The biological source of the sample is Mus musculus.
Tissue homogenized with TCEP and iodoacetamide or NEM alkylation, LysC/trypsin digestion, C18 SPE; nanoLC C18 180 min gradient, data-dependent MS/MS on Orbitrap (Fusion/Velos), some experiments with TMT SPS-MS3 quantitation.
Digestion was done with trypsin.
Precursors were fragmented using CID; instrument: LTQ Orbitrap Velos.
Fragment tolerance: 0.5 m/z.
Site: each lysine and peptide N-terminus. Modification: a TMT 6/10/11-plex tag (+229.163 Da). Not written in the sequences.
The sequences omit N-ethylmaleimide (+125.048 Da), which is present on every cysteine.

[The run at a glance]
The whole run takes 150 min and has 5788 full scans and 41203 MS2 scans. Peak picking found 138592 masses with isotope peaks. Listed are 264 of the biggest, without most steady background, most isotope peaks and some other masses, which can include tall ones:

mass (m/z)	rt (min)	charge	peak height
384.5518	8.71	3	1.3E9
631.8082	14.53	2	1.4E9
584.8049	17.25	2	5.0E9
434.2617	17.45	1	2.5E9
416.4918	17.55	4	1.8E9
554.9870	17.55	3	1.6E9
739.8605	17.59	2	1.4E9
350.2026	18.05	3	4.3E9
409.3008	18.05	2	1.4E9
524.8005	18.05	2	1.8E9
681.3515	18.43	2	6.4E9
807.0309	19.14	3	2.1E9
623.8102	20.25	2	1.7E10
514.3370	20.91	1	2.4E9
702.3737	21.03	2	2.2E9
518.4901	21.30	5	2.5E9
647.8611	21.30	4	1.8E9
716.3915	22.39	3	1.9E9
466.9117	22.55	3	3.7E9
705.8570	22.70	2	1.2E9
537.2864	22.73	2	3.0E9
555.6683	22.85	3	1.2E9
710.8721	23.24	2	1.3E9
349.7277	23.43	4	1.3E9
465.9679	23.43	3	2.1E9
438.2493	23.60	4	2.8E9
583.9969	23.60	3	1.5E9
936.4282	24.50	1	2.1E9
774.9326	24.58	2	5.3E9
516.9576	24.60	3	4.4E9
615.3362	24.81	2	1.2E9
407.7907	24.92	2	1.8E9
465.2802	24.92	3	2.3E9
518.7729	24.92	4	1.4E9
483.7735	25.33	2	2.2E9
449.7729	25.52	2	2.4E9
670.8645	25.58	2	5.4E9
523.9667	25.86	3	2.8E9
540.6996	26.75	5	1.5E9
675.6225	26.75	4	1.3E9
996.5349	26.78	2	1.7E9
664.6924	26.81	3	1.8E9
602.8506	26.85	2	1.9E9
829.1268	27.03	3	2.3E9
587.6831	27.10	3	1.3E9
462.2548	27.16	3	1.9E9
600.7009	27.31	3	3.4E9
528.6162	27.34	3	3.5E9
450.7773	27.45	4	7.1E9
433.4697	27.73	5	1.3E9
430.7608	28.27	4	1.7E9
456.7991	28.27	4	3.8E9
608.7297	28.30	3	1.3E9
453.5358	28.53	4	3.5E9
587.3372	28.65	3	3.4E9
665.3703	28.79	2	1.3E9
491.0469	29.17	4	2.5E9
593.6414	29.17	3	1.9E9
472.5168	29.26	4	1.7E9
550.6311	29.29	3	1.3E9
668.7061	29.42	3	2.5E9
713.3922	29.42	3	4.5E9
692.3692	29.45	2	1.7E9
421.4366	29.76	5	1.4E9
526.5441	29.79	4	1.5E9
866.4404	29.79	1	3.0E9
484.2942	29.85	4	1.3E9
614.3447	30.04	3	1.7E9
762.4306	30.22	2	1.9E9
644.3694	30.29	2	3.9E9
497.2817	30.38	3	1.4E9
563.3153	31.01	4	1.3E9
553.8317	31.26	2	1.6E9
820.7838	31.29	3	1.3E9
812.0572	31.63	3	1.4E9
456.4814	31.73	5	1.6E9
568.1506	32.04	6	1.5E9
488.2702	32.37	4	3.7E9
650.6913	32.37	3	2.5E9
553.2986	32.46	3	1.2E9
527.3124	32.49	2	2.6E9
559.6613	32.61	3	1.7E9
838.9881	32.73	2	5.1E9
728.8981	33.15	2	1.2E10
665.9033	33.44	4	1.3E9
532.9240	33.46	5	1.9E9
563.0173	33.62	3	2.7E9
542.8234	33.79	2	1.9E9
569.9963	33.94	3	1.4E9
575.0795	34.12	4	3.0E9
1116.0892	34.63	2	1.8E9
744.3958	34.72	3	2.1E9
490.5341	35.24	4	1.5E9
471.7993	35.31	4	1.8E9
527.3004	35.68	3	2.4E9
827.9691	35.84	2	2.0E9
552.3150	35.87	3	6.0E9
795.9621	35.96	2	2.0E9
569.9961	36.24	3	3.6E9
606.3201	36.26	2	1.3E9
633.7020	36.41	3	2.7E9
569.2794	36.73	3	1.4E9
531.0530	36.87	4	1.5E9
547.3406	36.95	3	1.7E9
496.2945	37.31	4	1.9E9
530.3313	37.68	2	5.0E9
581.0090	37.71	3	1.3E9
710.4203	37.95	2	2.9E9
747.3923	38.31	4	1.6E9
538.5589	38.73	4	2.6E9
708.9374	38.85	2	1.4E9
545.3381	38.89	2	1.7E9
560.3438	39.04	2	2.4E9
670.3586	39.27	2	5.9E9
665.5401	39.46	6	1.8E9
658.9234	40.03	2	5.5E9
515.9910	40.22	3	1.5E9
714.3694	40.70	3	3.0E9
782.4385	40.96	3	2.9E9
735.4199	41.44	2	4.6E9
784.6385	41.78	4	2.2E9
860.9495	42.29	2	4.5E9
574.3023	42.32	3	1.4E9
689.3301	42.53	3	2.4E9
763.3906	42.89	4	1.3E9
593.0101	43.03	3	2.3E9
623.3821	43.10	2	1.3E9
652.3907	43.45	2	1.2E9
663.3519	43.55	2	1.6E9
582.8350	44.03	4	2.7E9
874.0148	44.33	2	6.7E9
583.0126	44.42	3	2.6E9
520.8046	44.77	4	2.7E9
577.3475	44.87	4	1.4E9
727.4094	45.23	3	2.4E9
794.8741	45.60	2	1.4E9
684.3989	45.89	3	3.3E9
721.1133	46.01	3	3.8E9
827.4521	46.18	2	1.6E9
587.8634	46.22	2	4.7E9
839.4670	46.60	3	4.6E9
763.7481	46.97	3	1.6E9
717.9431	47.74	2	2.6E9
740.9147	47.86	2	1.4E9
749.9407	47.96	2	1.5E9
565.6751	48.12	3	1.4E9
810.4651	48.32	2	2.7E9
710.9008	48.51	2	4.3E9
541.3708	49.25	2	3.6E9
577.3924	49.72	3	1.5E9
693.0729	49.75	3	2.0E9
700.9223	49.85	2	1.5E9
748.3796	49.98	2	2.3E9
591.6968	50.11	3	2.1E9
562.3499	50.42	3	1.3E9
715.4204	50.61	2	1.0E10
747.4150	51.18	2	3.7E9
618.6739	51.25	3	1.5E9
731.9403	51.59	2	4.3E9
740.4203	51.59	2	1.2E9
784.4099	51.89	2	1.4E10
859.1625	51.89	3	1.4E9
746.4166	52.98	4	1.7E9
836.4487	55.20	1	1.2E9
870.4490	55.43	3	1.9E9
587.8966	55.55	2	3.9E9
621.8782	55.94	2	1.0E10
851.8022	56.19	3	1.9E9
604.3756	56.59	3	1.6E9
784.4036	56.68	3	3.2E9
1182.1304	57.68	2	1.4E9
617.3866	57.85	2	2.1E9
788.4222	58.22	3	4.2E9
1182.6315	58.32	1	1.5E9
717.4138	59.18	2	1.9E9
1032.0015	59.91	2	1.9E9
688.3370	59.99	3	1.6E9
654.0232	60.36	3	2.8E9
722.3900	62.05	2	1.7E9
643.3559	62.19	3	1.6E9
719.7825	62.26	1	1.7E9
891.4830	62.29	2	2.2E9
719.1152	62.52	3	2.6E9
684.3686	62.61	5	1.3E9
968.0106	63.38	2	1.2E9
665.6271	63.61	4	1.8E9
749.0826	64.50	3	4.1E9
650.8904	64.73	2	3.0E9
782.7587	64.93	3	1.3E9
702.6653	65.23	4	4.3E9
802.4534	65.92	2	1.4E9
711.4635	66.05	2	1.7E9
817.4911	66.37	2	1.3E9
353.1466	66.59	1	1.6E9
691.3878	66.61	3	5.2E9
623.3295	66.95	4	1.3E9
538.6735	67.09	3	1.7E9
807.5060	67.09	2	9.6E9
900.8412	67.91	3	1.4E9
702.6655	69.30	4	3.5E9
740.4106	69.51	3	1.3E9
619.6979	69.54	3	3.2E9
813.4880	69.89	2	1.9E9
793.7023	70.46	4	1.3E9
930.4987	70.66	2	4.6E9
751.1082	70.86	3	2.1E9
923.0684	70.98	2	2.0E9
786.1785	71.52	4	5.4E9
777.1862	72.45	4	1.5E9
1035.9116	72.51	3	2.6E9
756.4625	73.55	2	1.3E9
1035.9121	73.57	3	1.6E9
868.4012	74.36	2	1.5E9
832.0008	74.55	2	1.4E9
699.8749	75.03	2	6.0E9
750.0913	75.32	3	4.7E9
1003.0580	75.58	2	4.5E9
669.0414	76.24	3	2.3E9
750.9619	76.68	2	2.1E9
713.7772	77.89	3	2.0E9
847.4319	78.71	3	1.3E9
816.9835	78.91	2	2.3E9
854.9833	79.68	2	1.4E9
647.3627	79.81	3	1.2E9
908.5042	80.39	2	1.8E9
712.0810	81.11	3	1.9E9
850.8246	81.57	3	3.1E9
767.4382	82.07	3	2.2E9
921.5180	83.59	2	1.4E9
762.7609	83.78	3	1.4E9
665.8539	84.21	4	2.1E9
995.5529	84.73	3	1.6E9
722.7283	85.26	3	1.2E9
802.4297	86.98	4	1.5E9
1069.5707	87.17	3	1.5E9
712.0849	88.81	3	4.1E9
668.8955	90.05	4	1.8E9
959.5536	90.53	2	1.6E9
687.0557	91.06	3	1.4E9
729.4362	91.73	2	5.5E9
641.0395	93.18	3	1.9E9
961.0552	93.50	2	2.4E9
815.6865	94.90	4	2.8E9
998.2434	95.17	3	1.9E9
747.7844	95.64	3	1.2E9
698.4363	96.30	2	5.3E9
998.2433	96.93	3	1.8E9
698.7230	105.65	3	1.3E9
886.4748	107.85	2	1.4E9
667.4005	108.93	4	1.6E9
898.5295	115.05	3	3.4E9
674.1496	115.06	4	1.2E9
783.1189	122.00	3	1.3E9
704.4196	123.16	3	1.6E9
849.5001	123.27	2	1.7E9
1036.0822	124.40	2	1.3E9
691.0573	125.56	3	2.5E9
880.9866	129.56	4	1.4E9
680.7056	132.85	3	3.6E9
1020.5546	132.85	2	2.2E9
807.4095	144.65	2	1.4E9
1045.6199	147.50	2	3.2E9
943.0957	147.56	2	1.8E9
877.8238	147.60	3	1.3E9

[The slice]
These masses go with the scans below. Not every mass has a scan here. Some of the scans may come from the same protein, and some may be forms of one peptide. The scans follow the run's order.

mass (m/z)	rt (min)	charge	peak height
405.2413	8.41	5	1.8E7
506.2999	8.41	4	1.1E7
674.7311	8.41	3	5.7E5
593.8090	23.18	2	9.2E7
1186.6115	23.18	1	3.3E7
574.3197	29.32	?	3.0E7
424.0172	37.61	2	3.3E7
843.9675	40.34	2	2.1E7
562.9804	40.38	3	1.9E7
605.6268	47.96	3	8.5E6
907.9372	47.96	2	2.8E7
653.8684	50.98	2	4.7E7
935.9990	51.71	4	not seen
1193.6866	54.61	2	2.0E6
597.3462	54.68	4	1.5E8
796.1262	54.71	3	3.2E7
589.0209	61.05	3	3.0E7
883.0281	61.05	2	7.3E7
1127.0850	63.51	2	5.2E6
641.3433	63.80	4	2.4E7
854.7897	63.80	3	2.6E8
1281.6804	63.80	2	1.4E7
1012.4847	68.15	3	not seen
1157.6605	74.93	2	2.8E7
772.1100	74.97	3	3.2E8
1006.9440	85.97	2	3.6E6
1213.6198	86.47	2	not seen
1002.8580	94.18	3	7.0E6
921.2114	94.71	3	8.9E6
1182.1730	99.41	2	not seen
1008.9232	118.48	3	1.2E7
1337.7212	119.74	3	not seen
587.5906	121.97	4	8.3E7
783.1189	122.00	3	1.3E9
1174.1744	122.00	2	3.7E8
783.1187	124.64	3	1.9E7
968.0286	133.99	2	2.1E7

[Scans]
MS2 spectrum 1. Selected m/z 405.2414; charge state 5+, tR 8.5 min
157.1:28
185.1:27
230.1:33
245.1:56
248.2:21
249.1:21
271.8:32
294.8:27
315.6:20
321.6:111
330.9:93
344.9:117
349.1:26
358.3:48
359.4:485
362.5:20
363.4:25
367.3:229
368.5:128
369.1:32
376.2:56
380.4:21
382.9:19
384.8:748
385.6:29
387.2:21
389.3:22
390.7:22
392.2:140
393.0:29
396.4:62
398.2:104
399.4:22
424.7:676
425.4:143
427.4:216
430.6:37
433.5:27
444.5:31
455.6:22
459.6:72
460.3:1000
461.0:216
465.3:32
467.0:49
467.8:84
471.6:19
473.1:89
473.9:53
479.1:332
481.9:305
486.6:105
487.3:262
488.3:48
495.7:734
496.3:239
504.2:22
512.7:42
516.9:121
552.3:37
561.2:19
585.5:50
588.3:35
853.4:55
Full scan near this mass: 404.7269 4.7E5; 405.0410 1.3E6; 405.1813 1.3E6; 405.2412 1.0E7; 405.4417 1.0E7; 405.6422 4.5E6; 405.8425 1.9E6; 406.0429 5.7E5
Possible peptides:
* QETHQHLADKK [secure]
From: Small ribosomal subunit protein uS5m (Mrps5, Q99N87)
Labelled peaks:
b6^3+: 330.9
y2^2+: 367.3
y1: 376.2
b8^3+: 392.2
y3^2+ or b9-H2O^3+: 424.7
b5^2+: 427.4
y4^2+: 460.3
y8^3+: 479.1
b2: 487.3
b2 iso1: 488.3
b6^2+: 495.7
y5^2+: 516.9
b7^2+: 552.3
y6^2+: 585.5
b3: 588.3
b5: 853.4

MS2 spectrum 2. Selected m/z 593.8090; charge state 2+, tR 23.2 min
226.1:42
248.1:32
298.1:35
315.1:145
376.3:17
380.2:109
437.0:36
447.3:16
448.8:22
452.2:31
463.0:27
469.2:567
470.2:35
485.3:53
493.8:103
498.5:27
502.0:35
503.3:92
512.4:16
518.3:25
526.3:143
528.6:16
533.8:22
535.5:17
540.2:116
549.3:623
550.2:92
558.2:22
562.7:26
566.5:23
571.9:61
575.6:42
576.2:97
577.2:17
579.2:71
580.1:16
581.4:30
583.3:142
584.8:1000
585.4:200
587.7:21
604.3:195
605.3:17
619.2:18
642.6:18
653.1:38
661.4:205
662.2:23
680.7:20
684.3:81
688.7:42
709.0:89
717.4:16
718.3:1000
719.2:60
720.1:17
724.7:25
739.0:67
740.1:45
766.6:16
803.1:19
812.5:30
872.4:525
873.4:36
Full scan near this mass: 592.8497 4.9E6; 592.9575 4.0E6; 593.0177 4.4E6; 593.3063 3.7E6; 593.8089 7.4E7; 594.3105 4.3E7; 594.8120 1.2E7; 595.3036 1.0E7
Possible peptides:
* SWTGGPGPQA [secure]
From: Gene model 561, (NCBI) (Smim26, Q3V460)
Labelled peaks:
y3-NH3: 298.1
y3: 315.1
y5-NH3: 452.2
y5: 469.2
y5 iso1: 470.2
b2-H2O: 485.3
b2: 503.3
y6: 526.3
a3: 576.2
y7: 583.3
parent-H2O^2+: 584.8
b3: 604.3
b3 iso1: 605.3
b4: 661.4
b4 iso1: 662.2
y8: 684.3
b5: 718.3
b5 iso1: 719.2
b7: 872.4
b7 iso1: 873.4

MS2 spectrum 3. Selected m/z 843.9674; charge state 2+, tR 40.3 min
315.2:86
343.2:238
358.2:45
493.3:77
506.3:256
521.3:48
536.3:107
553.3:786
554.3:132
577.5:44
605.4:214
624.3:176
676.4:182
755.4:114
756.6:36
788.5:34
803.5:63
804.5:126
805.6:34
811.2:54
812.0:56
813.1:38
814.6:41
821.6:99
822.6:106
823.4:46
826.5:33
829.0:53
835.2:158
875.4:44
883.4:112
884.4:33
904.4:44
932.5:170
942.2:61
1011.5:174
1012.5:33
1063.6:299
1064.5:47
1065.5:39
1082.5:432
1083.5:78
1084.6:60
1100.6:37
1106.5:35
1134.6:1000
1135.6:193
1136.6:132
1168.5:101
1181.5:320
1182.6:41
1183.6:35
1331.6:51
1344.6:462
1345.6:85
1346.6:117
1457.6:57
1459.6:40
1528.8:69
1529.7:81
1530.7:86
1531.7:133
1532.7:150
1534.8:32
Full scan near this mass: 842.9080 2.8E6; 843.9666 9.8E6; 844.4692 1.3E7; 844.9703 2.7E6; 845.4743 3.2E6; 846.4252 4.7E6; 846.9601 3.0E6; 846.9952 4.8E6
Possible peptides:
* LYVAQQMAPPSPR [secure]
From: RNA-binding motif, single-stranded-interacting protein 2 (Rbms2, Q8VC70)
Labelled peaks:
a1: 315.2
b1: 343.2
b2: 506.3
y5-NH3: 536.3
y5: 553.3
y5 iso1: 554.3
a3: 577.5
b3: 605.4
y6: 624.3
b4: 676.4
y7: 755.4
y7 iso1: 756.6
b5: 804.5
b5 iso1: 805.6
parent-H2O^2+: 835.2
y8: 883.4
y8 iso1: 884.4
a6: 904.4
b6: 932.5
y9: 1011.5
y9 iso1: 1012.5
b7: 1063.6
y10: 1082.5
y10 iso1: 1083.5
a8: 1106.5
b8: 1134.6
b8 iso1: 1135.6
y11: 1181.5
y11 iso1: 1182.6
y12: 1344.6
y12 iso1: 1345.6

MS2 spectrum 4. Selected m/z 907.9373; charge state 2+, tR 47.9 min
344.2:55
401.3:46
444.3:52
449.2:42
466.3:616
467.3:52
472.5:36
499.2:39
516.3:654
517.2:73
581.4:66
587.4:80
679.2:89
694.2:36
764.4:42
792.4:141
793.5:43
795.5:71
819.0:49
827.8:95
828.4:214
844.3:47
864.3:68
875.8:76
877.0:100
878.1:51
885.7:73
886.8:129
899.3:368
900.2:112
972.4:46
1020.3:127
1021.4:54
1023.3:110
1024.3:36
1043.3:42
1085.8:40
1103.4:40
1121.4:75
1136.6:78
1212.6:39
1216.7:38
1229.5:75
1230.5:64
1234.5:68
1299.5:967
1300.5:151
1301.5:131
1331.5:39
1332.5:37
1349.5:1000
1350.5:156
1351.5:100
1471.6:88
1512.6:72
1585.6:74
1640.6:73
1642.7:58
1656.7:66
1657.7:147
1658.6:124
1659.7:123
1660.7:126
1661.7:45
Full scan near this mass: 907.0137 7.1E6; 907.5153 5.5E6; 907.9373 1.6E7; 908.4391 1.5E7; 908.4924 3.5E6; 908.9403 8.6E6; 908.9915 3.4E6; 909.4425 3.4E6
Possible peptides:
* NGDYLCTLDYQR [secure]
From: Actin-binding LIM protein 1 (Ablim1, Q8K4G5)
Labelled peaks:
b1: 344.2
b2: 401.3
y3-NH3: 449.2
y3: 466.3
y3 iso1: 467.3
b3-NH3: 499.2
b3: 516.3
b3 iso1: 517.2
y4: 581.4
b4: 679.2
y5: 694.2
a5: 764.4
b5: 792.4
b5 iso1: 793.5
y6: 795.5
parent-H2O^2+: 899.3
b6: 1020.3
b6 iso1: 1021.4
y7: 1023.3
y7 iso1: 1024.3
b7-H2O: 1103.4
b7: 1121.4
y8: 1136.6
b8-H2O: 1216.7
b8: 1234.5
y9: 1299.5
y9 iso1: 1300.5
b9-H2O: 1331.5
b9: 1349.5
b9 iso1: 1350.5
y11: 1471.6
b10: 1512.6
b11: 1640.6

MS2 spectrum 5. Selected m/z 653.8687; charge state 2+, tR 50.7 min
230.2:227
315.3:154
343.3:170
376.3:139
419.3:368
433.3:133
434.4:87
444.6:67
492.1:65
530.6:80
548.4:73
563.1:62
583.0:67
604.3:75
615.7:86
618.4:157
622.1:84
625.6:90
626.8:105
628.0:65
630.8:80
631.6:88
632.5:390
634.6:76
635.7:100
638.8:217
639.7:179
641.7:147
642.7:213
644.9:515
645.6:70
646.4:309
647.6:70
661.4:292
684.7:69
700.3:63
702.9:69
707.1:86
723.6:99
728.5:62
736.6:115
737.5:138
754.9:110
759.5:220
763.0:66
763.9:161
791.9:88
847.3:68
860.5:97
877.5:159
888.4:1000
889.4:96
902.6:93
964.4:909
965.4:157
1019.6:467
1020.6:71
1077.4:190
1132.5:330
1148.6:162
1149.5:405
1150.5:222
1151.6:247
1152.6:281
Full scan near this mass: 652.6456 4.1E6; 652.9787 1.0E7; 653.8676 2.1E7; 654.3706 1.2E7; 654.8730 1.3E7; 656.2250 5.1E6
Possible peptides:
* ISSELEMLR [secure]
From: Leucine zipper protein 1 (Luzp1, Q8R4U7)
Labelled peaks:
a1: 315.3
b1: 343.3
y3: 419.3
y4: 548.4
a4: 618.4
parent-H2O^2+: 644.9
b4: 646.4
y5: 661.4
b5: 759.5
y7-NH3 or a6: 860.5
y7: 877.5
b6: 888.4
b6 iso1: 889.4
y8: 964.4
y8 iso1: 965.4
b7: 1019.6
b7 iso1: 1020.6
b8: 1132.5

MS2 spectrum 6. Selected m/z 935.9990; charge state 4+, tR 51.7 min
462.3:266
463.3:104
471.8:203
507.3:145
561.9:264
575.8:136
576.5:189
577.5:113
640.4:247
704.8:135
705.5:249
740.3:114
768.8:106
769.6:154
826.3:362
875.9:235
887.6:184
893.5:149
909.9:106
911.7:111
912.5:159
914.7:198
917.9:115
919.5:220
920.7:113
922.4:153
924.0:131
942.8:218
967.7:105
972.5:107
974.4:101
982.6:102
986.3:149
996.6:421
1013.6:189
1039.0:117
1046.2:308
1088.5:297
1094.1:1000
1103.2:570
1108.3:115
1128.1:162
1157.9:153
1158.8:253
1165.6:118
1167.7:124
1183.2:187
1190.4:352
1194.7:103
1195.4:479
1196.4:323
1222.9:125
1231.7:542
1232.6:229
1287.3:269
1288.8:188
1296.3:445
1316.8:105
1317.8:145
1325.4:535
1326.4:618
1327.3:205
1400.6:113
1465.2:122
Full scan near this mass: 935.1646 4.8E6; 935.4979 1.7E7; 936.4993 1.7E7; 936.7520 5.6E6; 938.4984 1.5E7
Possible peptides:
* KLLEAHEEQNVDSYTEAVKEYDSISR [secure]
From: Alpha-soluble NSF attachment protein (Napa, Q9DB05)
Labelled peaks:
y4: 462.3
y4 iso1: 463.3
b4^2+: 471.8
b5^2+: 507.3
b6^2+: 575.8
b7^2+: 640.4
y6: 740.3
b10^2+: 826.3
b11^2+: 875.9
b4: 942.8
b13-H2O^2+: 967.7
y15^2+: 996.6
b5: 1013.6
y16^2+: 1046.2
b22^3+ or y17-H2O^2+: 1094.1
y17^2+: 1103.2
y19^2+: 1231.7
y20^2+: 1296.3
y9: 1325.4
y22^2+: 1400.6
y23^2+: 1465.2

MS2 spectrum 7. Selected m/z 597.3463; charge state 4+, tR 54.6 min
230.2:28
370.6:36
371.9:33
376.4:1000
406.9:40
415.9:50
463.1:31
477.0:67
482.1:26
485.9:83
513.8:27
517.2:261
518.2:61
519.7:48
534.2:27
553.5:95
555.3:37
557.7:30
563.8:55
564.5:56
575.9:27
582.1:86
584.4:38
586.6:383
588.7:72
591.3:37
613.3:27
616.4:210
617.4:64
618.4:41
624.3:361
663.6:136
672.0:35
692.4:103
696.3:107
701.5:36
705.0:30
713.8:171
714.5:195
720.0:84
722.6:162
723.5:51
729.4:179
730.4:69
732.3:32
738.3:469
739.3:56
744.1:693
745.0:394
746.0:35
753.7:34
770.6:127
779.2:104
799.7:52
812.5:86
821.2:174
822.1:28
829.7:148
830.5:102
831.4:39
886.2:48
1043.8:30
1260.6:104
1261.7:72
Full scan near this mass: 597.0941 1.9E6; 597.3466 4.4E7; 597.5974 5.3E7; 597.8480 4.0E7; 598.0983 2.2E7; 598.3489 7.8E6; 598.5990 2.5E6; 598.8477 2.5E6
Possible peptides:
* ATDVLTITTDRCPLKR [secure]
From: Small ribosomal subunit protein mS35 (Mrps35, Q8BJZ4)
Labelled peaks:
y4^2+: 371.9
y5^2+: 485.9
b3: 517.2
b3 iso1: 518.2
y11^3+: 553.5
y6^2+: 563.8
b4: 616.4
b4 iso1: 617.4
y13^3+: 624.3
y8^2+: 672.0
y15^3+: 696.3
y9^2+: 722.6
b5: 729.4
b5 iso1: 730.4
b15^3+: 738.3
y10^2+: 779.2
b6-H2O: 812.5
y11^2+: 829.7
y12^2+: 886.2
b10: 1260.6
b10 iso1: 1261.7

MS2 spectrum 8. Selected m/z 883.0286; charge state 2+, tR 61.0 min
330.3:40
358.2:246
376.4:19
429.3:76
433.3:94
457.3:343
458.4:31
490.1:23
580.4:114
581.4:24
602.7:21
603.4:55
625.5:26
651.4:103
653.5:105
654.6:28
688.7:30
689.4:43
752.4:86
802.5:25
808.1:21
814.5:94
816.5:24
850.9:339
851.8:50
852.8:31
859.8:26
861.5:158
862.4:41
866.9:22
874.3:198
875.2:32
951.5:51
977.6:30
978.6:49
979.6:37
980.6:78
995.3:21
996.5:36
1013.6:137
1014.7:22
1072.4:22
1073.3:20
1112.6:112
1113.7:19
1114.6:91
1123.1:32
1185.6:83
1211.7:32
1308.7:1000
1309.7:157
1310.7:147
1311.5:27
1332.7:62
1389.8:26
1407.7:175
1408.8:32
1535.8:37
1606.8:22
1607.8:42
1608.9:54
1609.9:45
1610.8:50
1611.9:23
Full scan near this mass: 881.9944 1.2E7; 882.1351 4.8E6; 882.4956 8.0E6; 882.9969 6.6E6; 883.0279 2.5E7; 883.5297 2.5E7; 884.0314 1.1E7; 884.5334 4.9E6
Possible peptides:
* QVPVVQAYAFGK [secure]
From: 5'-nucleotidase (Nt5e, Q61503)
Labelled peaks:
a1: 330.3
b1: 358.2
y1: 376.4
a2: 429.3
y2: 433.3
b2: 457.3
b2 iso1: 458.4
y3: 580.4
y3 iso1: 581.4
a4: 625.5
y4: 651.4
b4: 653.5
b4 iso1: 654.6
b5: 752.4
y5: 814.5
parent-H2O^2+: 874.3
b7: 951.5
y7-NH3: 996.5
y7: 1013.6
y7 iso1: 1014.7
y8: 1112.6
y8 iso1: 1113.7
b8: 1114.6
b9: 1185.6
y9: 1211.7
y10: 1308.7
y10 iso1: 1309.7
b10: 1332.7
b11: 1389.8
y11: 1407.7
y11 iso1: 1408.8

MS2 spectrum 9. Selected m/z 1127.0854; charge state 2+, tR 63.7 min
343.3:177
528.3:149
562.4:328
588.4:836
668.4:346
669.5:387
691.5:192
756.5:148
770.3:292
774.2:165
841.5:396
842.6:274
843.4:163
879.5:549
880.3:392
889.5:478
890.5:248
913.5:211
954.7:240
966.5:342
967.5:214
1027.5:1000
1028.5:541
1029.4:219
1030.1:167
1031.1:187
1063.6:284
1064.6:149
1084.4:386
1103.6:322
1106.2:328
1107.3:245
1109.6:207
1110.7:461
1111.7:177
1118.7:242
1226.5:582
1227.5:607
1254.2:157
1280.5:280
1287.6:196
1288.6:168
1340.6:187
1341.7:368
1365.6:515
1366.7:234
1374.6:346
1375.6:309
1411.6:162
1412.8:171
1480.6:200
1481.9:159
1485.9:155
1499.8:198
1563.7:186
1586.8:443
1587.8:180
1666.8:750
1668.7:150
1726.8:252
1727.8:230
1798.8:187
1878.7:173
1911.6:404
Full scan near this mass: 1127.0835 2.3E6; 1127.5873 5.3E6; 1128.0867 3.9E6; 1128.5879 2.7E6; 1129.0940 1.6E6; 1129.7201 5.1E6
Possible peptides:
* ILACSANPYSPNPPAEVR [probable]
From: F-box/LRR-repeat protein 4 (Fbxl4, Q8BH70)
Labelled peaks:
b1: 343.3
y6: 668.4
y8: 879.5
y8 iso1: 880.3
b6: 913.5
y9: 966.5
y9 iso1: 967.5
b7: 1027.5
b7 iso1: 1028.5
y11: 1226.5
b9: 1287.6
b9 iso1: 1288.6
y12: 1340.6
b10: 1374.6
b10 iso1: 1375.6
y13: 1411.6
y13 iso1: 1412.8
y15: 1726.8
y15 iso1: 1727.8

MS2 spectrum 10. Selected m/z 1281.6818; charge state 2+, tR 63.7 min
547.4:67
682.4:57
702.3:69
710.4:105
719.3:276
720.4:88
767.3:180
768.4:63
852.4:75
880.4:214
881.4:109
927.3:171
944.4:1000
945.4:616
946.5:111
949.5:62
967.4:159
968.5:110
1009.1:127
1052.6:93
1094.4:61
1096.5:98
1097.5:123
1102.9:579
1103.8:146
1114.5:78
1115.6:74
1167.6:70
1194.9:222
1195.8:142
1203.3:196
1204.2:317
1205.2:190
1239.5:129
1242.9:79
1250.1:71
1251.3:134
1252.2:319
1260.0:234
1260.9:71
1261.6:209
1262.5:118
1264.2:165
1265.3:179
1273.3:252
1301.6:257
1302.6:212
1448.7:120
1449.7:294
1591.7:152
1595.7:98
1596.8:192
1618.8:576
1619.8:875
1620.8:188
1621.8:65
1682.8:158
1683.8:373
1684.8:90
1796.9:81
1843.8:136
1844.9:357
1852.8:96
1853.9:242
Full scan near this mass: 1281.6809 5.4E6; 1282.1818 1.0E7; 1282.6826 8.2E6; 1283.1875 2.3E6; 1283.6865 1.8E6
Possible peptides:
* ETSYGLSFFKPQPGNFER [secure]
From: Sorting and assembly machinery component 50 homolog (Samm50, Q8BGH2)
Labelled peaks:
a4: 682.4
y6-NH3: 702.3
b4: 710.4
y6: 719.3
y6 iso1: 720.4
b5: 767.3
b5 iso1: 768.4
a6: 852.4
b6: 880.4
b6 iso1: 881.4
y8-NH3 or y14^2+: 927.3
y8: 944.4
y8 iso1: 945.4
b7-H2O: 949.5
b7: 967.4
b7 iso1: 968.5
b8-H2O: 1096.5
b8-NH3: 1097.5
y17^2+: 1102.9
b8: 1114.5
b9: 1261.6
b9 iso1: 1262.5
y9: 1301.6
y9 iso1: 1302.6
y10: 1448.7
y11: 1595.7
b10: 1618.8
y12: 1682.8
b12: 1843.8
y14: 1852.8

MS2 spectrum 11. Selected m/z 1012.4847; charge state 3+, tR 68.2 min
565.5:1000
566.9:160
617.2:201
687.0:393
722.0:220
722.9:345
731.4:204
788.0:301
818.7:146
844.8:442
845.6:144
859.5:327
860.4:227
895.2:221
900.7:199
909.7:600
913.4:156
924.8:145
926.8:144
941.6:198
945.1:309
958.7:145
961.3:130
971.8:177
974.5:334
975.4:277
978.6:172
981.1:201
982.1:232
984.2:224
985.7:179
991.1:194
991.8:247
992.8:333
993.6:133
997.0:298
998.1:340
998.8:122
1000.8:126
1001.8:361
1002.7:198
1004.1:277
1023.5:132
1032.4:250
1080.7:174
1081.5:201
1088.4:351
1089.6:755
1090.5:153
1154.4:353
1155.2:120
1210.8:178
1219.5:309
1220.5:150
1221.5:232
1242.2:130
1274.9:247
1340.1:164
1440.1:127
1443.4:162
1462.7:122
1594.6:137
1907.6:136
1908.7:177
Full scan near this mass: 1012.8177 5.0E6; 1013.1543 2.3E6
Possible peptides:
* ELRETVGDLEAMNEMNDELQENAR [probable]
From: Dynactin subunit 1 (Dctn1, O08788)
Labelled peaks:
b8^2+: 565.5
y5: 617.2
b11^2+: 722.0
b13^2+: 844.8
y7: 859.5
y7 iso1: 860.4
y16-H2O^2+: 945.1
y8: 974.5
y9: 1088.4
y19^2+: 1089.6
y10: 1219.5
y10 iso1: 1220.5
y12: 1462.7

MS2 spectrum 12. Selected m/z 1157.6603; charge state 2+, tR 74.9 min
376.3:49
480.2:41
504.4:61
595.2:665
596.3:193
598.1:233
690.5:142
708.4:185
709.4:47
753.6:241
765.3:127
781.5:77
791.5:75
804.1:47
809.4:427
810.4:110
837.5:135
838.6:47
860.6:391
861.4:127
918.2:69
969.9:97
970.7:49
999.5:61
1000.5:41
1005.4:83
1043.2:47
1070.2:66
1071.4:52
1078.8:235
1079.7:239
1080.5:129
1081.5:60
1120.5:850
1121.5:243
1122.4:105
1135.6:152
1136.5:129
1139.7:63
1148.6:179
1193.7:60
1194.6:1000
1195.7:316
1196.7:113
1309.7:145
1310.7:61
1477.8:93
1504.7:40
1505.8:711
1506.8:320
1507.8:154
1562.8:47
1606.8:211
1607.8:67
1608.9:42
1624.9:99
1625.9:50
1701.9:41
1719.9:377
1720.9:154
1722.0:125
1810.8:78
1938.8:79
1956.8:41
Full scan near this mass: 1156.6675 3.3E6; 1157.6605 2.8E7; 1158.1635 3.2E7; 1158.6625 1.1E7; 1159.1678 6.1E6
Possible peptides:
* SYDLTPVDKFWQK [secure]
From: Sec1 family domain-containing protein 1 (Scfd1, Q8BRF7)
Labelled peaks:
y1: 376.3
b2: 480.2
y2: 504.4
b3: 595.2
b3 iso1: 596.3
y3: 690.5
b4: 708.4
b4 iso1: 709.4
y8^2+: 753.6
a5: 781.5
b5-H2O: 791.5
b5: 809.4
b5 iso1: 810.4
y4: 837.5
y4 iso1: 838.6
y10^2+: 860.6
y11^2+: 918.2
b12^2+: 969.9
y12^2+: 999.5
b7: 1005.4
b8: 1120.5
b8 iso1: 1121.5
parent-H2O^2+: 1148.6
y5: 1194.6
y5 iso1: 1195.7
y6: 1309.7
y6 iso1: 1310.7
b9: 1477.8
y8: 1505.8
y8 iso1: 1506.8
y9: 1606.8
b10: 1624.9
b10 iso1: 1625.9
y10-H2O: 1701.9
y10: 1719.9
y10 iso1: 1720.9
b11: 1810.8

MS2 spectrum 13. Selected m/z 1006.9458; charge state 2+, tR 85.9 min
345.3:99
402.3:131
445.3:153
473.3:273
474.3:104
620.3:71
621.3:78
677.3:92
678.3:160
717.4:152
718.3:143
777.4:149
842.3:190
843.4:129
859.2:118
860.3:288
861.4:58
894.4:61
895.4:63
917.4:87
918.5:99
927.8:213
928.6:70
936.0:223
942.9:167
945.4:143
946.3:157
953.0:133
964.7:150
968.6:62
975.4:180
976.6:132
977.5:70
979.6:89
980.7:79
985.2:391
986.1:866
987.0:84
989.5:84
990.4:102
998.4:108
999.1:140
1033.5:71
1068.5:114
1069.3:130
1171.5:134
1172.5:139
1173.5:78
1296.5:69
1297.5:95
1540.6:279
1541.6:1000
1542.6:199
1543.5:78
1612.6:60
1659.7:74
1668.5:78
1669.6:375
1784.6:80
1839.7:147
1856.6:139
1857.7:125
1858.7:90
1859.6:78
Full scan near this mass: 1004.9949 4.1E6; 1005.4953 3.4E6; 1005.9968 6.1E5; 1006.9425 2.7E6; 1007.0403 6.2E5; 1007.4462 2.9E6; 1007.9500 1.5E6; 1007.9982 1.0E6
Possible peptides:
* DGAPFCPECYFER [secure]
From: Transforming growth factor beta-1-induced transcript 1 protein (Tgfb1i1, Q62219)
Labelled peaks:
b1: 345.3
b2: 402.3
a3: 445.3
b3: 473.3
b3 iso1: 474.3
b5: 717.4
y5: 842.3
y5 iso1: 843.4
a6: 917.4
b6: 945.4
y7: 1068.5
b8: 1171.5
y8: 1296.5
y10: 1540.6

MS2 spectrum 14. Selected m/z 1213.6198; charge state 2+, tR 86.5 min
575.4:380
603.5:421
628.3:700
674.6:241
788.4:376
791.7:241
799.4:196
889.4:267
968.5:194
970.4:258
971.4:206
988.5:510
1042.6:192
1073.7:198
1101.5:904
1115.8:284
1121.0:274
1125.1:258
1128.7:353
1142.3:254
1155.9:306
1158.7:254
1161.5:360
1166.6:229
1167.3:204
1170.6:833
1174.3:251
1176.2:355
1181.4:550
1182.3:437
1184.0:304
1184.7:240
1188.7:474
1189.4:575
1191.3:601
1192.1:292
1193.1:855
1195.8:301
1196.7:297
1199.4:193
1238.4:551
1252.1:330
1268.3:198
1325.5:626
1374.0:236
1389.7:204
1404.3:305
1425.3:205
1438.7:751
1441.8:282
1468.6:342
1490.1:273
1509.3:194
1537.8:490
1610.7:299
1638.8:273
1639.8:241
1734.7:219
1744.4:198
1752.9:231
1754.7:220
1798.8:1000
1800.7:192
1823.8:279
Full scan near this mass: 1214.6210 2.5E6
Possible peptides:
* D[Dehydrated]LYANTVLSGGTTMYPGIADR [uncertain]
* D[Dehydrated]LYANTVLSGGTTMYPGLADR [uncertain]
From: Actin, cytoplasmic 1 (Actb, P60710) (or a close relative)
Labelled peaks (top candidate):
a3: 575.4
b3: 603.5
y6: 628.3
b4: 674.6
b5: 788.4
b6: 889.4
b7-H2O: 970.4
b7: 988.5
a8: 1073.7
b8: 1101.5
b9-H2O: 1170.6
y11: 1181.4
y11 iso1: 1182.3
b9: 1188.7
y12: 1238.4
y13: 1325.5
y14: 1438.7
y15: 1537.8
y16: 1638.8
y16 iso1: 1639.8
y17: 1752.9
b15: 1798.8
y18: 1823.8

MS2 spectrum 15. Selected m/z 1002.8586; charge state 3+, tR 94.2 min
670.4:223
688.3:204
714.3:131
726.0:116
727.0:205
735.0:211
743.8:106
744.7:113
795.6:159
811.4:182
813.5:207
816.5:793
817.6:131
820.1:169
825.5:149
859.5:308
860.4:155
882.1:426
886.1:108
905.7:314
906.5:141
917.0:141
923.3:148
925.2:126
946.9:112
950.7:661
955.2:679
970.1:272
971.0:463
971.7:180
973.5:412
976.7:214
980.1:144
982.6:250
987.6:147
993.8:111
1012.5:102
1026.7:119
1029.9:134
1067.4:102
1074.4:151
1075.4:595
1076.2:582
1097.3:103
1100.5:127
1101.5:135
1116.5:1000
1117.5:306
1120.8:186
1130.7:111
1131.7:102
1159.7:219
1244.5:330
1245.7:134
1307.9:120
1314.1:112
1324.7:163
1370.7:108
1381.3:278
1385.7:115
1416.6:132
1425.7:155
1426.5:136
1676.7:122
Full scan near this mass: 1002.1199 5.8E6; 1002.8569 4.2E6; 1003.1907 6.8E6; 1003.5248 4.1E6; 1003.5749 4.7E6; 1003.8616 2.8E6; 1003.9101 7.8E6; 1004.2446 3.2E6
Possible peptides:
* QVQEVGLDGTETYLQPLSMSQNLAR [probable]
From: Mediator of RNA polymerase II transcription subunit 17 (Med17, Q8VCD5)
Labelled peaks:
y6-H2O or y12-H2O^2+: 670.4
y6: 688.3
b4: 714.3
b12-H2O^2+: 735.0
b12^2+: 743.8
y14^2+: 811.4
b5: 813.5
b13-H2O^2+: 816.5
b13^2+: 825.5
b14^2+: 882.1
y8: 906.5
y17^2+: 955.2
y18^2+: 1012.5
y10: 1116.5
y10 iso1: 1117.5
y11: 1244.5
y11 iso1: 1245.7
b22^2+: 1324.7
b23^2+: 1381.3
b11: 1385.7
b24^2+: 1416.6

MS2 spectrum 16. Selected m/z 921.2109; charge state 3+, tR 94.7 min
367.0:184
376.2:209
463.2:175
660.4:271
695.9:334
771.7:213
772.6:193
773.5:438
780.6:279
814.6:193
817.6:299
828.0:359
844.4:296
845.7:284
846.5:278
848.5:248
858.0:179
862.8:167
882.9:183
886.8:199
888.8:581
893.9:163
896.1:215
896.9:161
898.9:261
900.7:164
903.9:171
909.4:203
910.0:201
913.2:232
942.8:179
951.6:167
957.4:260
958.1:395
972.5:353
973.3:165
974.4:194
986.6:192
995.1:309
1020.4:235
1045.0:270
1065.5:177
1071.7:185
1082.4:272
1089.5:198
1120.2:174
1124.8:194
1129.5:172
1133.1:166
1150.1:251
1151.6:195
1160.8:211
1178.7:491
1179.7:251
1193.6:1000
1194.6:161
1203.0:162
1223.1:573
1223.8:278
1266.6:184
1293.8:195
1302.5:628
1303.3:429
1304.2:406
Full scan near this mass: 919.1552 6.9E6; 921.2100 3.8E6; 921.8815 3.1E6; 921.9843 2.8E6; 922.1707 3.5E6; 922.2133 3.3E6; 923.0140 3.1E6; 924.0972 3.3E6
Possible peptides:
* SPVFIAQVGQDLVSQTEKK [secure]
From: G protein-coupled receptor kinase 5 (Grk5, Q8VEB1)
Labelled peaks:
y1: 376.2
b4: 660.4
y8^2+: 695.9
b5: 773.5
y10^2+: 817.6
b6: 844.4
b7: 972.5
b7 iso1: 973.3
y14^2+: 995.1
b8: 1071.7
y6: 1178.7
y6 iso1: 1179.7
b18^2+: 1193.6
y18^2+: 1223.1

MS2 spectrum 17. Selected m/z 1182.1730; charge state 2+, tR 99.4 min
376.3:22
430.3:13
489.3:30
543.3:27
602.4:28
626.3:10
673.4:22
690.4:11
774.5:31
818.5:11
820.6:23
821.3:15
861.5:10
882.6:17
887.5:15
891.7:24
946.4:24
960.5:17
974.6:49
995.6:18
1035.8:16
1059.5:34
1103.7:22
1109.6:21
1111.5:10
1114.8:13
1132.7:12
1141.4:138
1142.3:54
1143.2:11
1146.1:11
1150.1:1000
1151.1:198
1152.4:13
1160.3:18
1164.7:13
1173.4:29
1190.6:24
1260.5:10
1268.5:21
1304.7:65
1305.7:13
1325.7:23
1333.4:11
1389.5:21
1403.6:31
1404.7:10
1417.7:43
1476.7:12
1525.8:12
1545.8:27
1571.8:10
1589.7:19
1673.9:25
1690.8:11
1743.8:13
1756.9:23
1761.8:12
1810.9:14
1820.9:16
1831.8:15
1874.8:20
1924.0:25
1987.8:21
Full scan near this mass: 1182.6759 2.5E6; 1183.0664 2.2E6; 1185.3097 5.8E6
Possible peptides:
* EALM[Oxidation]QQLNSESLTALLK [secure]
From: Peroxisomal biogenesis factor 3 (Pex3, Q9QXY9)
Labelled peaks:
y1: 376.3
y2: 489.3
b3: 543.3
y3: 602.4
y4: 673.4
y5: 774.5
y6: 887.5
b6: 946.4
y7: 974.6
b7: 1059.5
y8: 1103.7
y9: 1190.6
y10: 1304.7
y10 iso1: 1305.7
y11: 1417.7
b11: 1476.7
y12: 1545.8
b12-H2O: 1571.8
y13: 1673.9
b13: 1690.8

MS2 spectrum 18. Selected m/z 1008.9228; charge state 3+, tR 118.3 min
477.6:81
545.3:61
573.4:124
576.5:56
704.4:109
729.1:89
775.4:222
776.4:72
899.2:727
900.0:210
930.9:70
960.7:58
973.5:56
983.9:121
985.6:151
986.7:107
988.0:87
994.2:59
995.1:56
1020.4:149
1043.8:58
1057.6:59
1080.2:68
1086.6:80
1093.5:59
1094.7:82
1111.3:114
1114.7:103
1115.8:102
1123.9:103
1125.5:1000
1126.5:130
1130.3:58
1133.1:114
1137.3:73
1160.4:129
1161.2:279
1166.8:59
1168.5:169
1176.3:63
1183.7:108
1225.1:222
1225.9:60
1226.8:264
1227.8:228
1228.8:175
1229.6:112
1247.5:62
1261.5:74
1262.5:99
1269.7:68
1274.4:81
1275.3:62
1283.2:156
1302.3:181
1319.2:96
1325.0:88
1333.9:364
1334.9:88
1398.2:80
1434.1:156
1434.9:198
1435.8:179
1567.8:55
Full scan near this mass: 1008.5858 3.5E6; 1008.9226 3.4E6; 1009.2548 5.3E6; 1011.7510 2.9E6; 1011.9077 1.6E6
Possible peptides:
* ETLMAPIPFARPQDLGPTVAIVTK as its M+1 isotope [probable]
From: TBC1 domain family member 5 (Tbc1d5, Q80XQ2)
Labelled peaks:
y2: 477.6
a3: 545.3
b3: 573.4
y3: 576.5
b4: 704.4
b11^2+: 729.1
b5: 775.4
b5 iso1: 776.4
b14^2+: 899.2
y7: 960.7
b16^2+: 983.9
b7: 985.6
b7 iso1: 986.7
y17^2+: 1020.4
y8: 1057.6
y9: 1114.7
y19^2+: 1125.5
b19^2+: 1133.1
b20^2+: 1168.5
b21^2+: 1225.1
b22^2+: 1274.4
y22^2+: 1283.2
y13: 1567.8

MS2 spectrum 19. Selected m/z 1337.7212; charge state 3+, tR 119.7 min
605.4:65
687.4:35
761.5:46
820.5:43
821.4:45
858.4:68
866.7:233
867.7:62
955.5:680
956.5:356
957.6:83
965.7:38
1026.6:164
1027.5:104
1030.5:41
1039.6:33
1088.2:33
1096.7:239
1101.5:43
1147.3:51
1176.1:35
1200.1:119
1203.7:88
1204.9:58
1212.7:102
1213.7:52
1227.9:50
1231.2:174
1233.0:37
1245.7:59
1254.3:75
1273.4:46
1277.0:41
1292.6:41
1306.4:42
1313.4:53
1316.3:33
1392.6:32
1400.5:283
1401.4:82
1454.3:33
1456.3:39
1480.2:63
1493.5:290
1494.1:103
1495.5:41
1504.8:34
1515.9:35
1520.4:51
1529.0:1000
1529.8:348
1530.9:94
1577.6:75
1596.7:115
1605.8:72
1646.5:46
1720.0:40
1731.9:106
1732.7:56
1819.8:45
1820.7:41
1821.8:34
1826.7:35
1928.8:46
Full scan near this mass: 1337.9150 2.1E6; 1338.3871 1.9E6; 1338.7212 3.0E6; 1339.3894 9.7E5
Possible peptides:
* MIMTNPIATGKDPTFDTITYEWAPPGVTQK [secure]
From: LIM and cysteine-rich domains protein 1 (Lmcd1, Q8VEE1)
Labelled peaks:
y4-NH3: 687.4
y5: 761.5
b5: 820.5
y6: 858.4
b12^2+: 866.7
y7: 955.5
y7 iso1: 956.5
b14^2+: 965.7
y8: 1026.6
y8 iso1: 1027.5
b7: 1030.5
b16^2+: 1096.7
b8: 1101.5
b17^2+: 1147.3
b18^2+: 1203.7
y9: 1212.7
y9 iso1: 1213.7
b19^2+: 1254.3
b21^2+: 1400.5
b22^2+: 1493.5
y11: 1504.8
b23^2+: 1529.0
y25^2+: 1596.7
y12: 1605.8
b12: 1731.9
b12 iso1: 1732.7
y14: 1819.8
y14 iso1: 1820.7

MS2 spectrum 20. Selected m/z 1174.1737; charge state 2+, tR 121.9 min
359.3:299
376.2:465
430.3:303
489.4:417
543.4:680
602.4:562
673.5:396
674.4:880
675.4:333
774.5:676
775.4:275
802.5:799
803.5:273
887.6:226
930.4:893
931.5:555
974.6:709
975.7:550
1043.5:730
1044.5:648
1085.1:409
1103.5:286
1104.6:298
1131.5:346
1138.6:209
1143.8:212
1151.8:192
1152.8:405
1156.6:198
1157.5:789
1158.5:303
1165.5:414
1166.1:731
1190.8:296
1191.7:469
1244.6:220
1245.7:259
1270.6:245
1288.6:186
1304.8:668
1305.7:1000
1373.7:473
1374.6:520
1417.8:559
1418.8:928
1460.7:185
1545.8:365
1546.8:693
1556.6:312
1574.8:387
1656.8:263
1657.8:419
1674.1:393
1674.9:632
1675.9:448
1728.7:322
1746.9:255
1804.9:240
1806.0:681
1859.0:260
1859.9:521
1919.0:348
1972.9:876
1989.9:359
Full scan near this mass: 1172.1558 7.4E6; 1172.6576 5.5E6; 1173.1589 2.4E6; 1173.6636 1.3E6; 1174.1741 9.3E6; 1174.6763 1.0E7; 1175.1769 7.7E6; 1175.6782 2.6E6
Relative to scan 17, the neutral mass is about 16.00 Da lighter. Shared peaks include that scan's y6, y7, y8, y9, y10, y11, y12 and y13. Shifted by that mass: scan 17's b6 to 930.4, b7 to 1043.5, b11 to 1460.7, b13 to 1674.9.
Possible peptides:
* EALMQQLNSESLTALLK [secure]
From: Peroxisomal biogenesis factor 3 (Pex3, Q9QXY9)
Labelled peaks:
b1 or y1-NH3: 359.3
y1: 376.2
b2: 430.3
y2: 489.4
b3: 543.4
y3: 602.4
y4: 673.5
b4: 674.4
b4 iso1: 675.4
y5: 774.5
y5 iso1: 775.4
b5: 802.5
b5 iso1: 803.5
y6: 887.6
b6: 930.4
b6 iso1: 931.5
y7: 974.6
y7 iso1: 975.7
b7: 1043.5
y8: 1103.5
b8: 1157.5
b8 iso1: 1158.5
parent-H2O^2+: 1165.5
parent-NH3^2+: 1166.1
y9: 1190.8
b9: 1244.6
y10: 1304.8
b10: 1373.7
y11: 1417.8
b11: 1460.7
y12: 1545.8
b13-H2O: 1656.8
y13: 1674.1
b13: 1674.9
b13 iso1: 1675.9
y14: 1804.9
b15: 1859.0

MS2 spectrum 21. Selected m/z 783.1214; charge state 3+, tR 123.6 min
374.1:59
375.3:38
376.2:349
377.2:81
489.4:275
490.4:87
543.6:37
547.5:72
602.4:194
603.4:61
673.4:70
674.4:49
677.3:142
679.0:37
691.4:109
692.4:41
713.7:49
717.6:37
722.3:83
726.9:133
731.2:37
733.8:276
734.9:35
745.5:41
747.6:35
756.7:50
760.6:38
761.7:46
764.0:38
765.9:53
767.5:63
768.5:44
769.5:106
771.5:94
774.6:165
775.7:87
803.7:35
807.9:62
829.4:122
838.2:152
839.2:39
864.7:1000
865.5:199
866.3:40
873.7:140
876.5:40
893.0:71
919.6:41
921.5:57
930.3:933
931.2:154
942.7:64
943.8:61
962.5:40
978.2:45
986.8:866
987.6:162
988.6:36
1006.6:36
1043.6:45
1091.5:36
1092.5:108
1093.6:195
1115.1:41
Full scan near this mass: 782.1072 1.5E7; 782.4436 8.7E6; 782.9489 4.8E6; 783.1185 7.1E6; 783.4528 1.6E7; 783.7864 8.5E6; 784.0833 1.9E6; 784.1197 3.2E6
The same neutral mass as scan 20, at another charge, but 2 min later. Recurring here: scan 20's b7, y1, y2, y3, y4 and y5.
Possible peptides:
* EALMQQLNSESLTALLK [secure]
From: Peroxisomal biogenesis factor 3 (Pex3, Q9QXY9)
Labelled peaks:
y1: 376.2
y1 iso1: 377.2
y2: 489.4
y2 iso1: 490.4
y3: 602.4
y3 iso1: 603.4
y4: 673.4
b11-H2O^2+ or b11-NH3^2+: 722.3
y5: 774.6
y5 iso1: 775.7
b13^2+: 838.2
b14-H2O^2+: 864.7
b14^2+: 873.7
b15^2+: 930.3
b16^2+: 986.8
b7: 1043.6

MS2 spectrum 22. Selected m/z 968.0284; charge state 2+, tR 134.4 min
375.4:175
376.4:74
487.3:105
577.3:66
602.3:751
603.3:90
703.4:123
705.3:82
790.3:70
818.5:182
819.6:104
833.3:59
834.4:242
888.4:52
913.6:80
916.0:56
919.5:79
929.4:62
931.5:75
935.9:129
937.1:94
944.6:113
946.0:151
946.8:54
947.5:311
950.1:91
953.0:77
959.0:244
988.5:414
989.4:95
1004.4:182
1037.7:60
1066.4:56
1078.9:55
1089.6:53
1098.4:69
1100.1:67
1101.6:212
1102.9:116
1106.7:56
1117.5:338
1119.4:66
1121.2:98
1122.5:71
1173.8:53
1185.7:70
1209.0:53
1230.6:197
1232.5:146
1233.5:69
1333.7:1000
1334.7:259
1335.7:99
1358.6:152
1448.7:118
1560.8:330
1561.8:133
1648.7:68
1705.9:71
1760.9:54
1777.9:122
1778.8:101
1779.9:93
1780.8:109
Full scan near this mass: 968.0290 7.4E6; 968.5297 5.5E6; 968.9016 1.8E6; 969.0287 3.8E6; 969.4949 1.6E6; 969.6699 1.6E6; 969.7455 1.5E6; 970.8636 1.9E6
Possible peptides:
* GSLDTMLGLLQSDLSR [secure]
From: Transforming growth factor beta-1-induced transcript 1 protein (Tgfb1i1, Q62219)
Labelled peaks:
y3: 375.4
b3: 487.3
y5: 577.3
b4: 602.3
b4 iso1: 603.3
b5: 703.4
y6: 705.3
y7: 818.5
y7 iso1: 819.6
b6: 834.4
a7: 919.5
b7-H2O: 929.4
y8: 931.5
b7: 947.5
parent-H2O^2+: 959.0
y9: 988.5
y9 iso1: 989.4
b8: 1004.4
a9: 1089.6
y10: 1101.6
b9: 1117.5
b10: 1230.6
y11: 1232.5
y11 iso1: 1233.5
y12: 1333.7
y12 iso1: 1334.7
b11: 1358.6
y13: 1448.7
b13: 1560.8
y14: 1561.8
y15: 1648.7
b15: 1760.9

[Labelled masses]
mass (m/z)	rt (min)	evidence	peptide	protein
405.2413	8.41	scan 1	QETHQHLADKK	Mrps5
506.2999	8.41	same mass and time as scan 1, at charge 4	QETHQHLADKK	Mrps5
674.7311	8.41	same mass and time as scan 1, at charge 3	QETHQHLADKK	Mrps5
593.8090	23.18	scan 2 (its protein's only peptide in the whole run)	SWTGGPGPQA	Smim26 (rests on one peptide)
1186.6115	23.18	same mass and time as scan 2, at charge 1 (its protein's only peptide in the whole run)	SWTGGPGPQA	Smim26 (rests on one peptide)
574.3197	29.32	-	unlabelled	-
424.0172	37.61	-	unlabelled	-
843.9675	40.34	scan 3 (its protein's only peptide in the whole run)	LYVAQQMAPPSPR	Rbms2 (rests on one peptide)
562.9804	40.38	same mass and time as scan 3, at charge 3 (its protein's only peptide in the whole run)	LYVAQQMAPPSPR	Rbms2 (rests on one peptide)
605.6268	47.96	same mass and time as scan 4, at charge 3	NGDYLCTLDYQR	Ablim1
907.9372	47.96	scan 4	NGDYLCTLDYQR	Ablim1
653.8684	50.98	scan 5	ISSELEMLR	Luzp1
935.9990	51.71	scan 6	KLLEAHEEQNVDSYTEAVKEYDSISR	Napa
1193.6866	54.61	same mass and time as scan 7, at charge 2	ATDVLTITTDRCPLKR	Mrps35
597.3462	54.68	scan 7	ATDVLTITTDRCPLKR	Mrps35
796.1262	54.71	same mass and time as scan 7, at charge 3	ATDVLTITTDRCPLKR	Mrps35
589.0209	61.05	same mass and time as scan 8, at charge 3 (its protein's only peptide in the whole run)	QVPVVQAYAFGK	Nt5e (rests on one peptide)
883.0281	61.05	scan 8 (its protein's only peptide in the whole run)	QVPVVQAYAFGK	Nt5e (rests on one peptide)
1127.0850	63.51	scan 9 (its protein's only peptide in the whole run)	ILACSANPYSPNPPAEVR	Fbxl4 (rests on one peptide)
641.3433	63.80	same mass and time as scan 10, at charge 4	ETSYGLSFFKPQPGNFER	Samm50
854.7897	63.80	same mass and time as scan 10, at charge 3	ETSYGLSFFKPQPGNFER	Samm50
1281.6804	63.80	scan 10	ETSYGLSFFKPQPGNFER	Samm50
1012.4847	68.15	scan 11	ELRETVGDLEAMNEMNDELQENAR	Dctn1
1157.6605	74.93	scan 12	SYDLTPVDKFWQK	Scfd1
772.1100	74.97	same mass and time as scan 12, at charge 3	SYDLTPVDKFWQK	Scfd1
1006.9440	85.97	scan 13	DGAPFCPECYFER	Tgfb1i1
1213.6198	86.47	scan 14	D[Dehydrated]LYANTVLSGGTTMYPGIADR (I or L uncertain)	Actb (or a close relative)
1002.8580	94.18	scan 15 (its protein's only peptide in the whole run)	QVQEVGLDGTETYLQPLSMSQNLAR	Med17 (rests on one peptide)
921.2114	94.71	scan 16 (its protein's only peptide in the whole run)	SPVFIAQVGQDLVSQTEKK	Grk5 (rests on one peptide)
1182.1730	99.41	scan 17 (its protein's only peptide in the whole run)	EALM[Oxidation]QQLNSESLTALLK	Pex3 (rests on one peptide)
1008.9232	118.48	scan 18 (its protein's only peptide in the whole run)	ETLMAPIPFARPQDLGPTVAIVTK as its M+1 isotope	Tbc1d5 (rests on one peptide)
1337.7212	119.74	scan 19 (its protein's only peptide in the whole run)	MIMTNPIATGKDPTFDTITYEWAPPGVTQK	Lmcd1 (rests on one peptide)
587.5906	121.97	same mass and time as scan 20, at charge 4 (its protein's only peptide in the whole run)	EALMQQLNSESLTALLK	Pex3 (rests on one peptide)
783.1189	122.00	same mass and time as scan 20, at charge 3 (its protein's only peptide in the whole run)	EALMQQLNSESLTALLK	Pex3 (rests on one peptide)
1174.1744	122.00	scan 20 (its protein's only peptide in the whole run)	EALMQQLNSESLTALLK	Pex3 (rests on one peptide)
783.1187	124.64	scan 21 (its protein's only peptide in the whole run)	EALMQQLNSESLTALLK	Pex3 (rests on one peptide)
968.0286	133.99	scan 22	GSLDTMLGLLQSDLSR	Tgfb1i1

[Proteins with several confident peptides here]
- Scans 13 and 22: 2 peptides of Transforming growth factor beta-1-induced transcript 1 protein (Tgfb1i1, Q62219). These scans cover residues 202-217 and 270-282 of its 461 residues.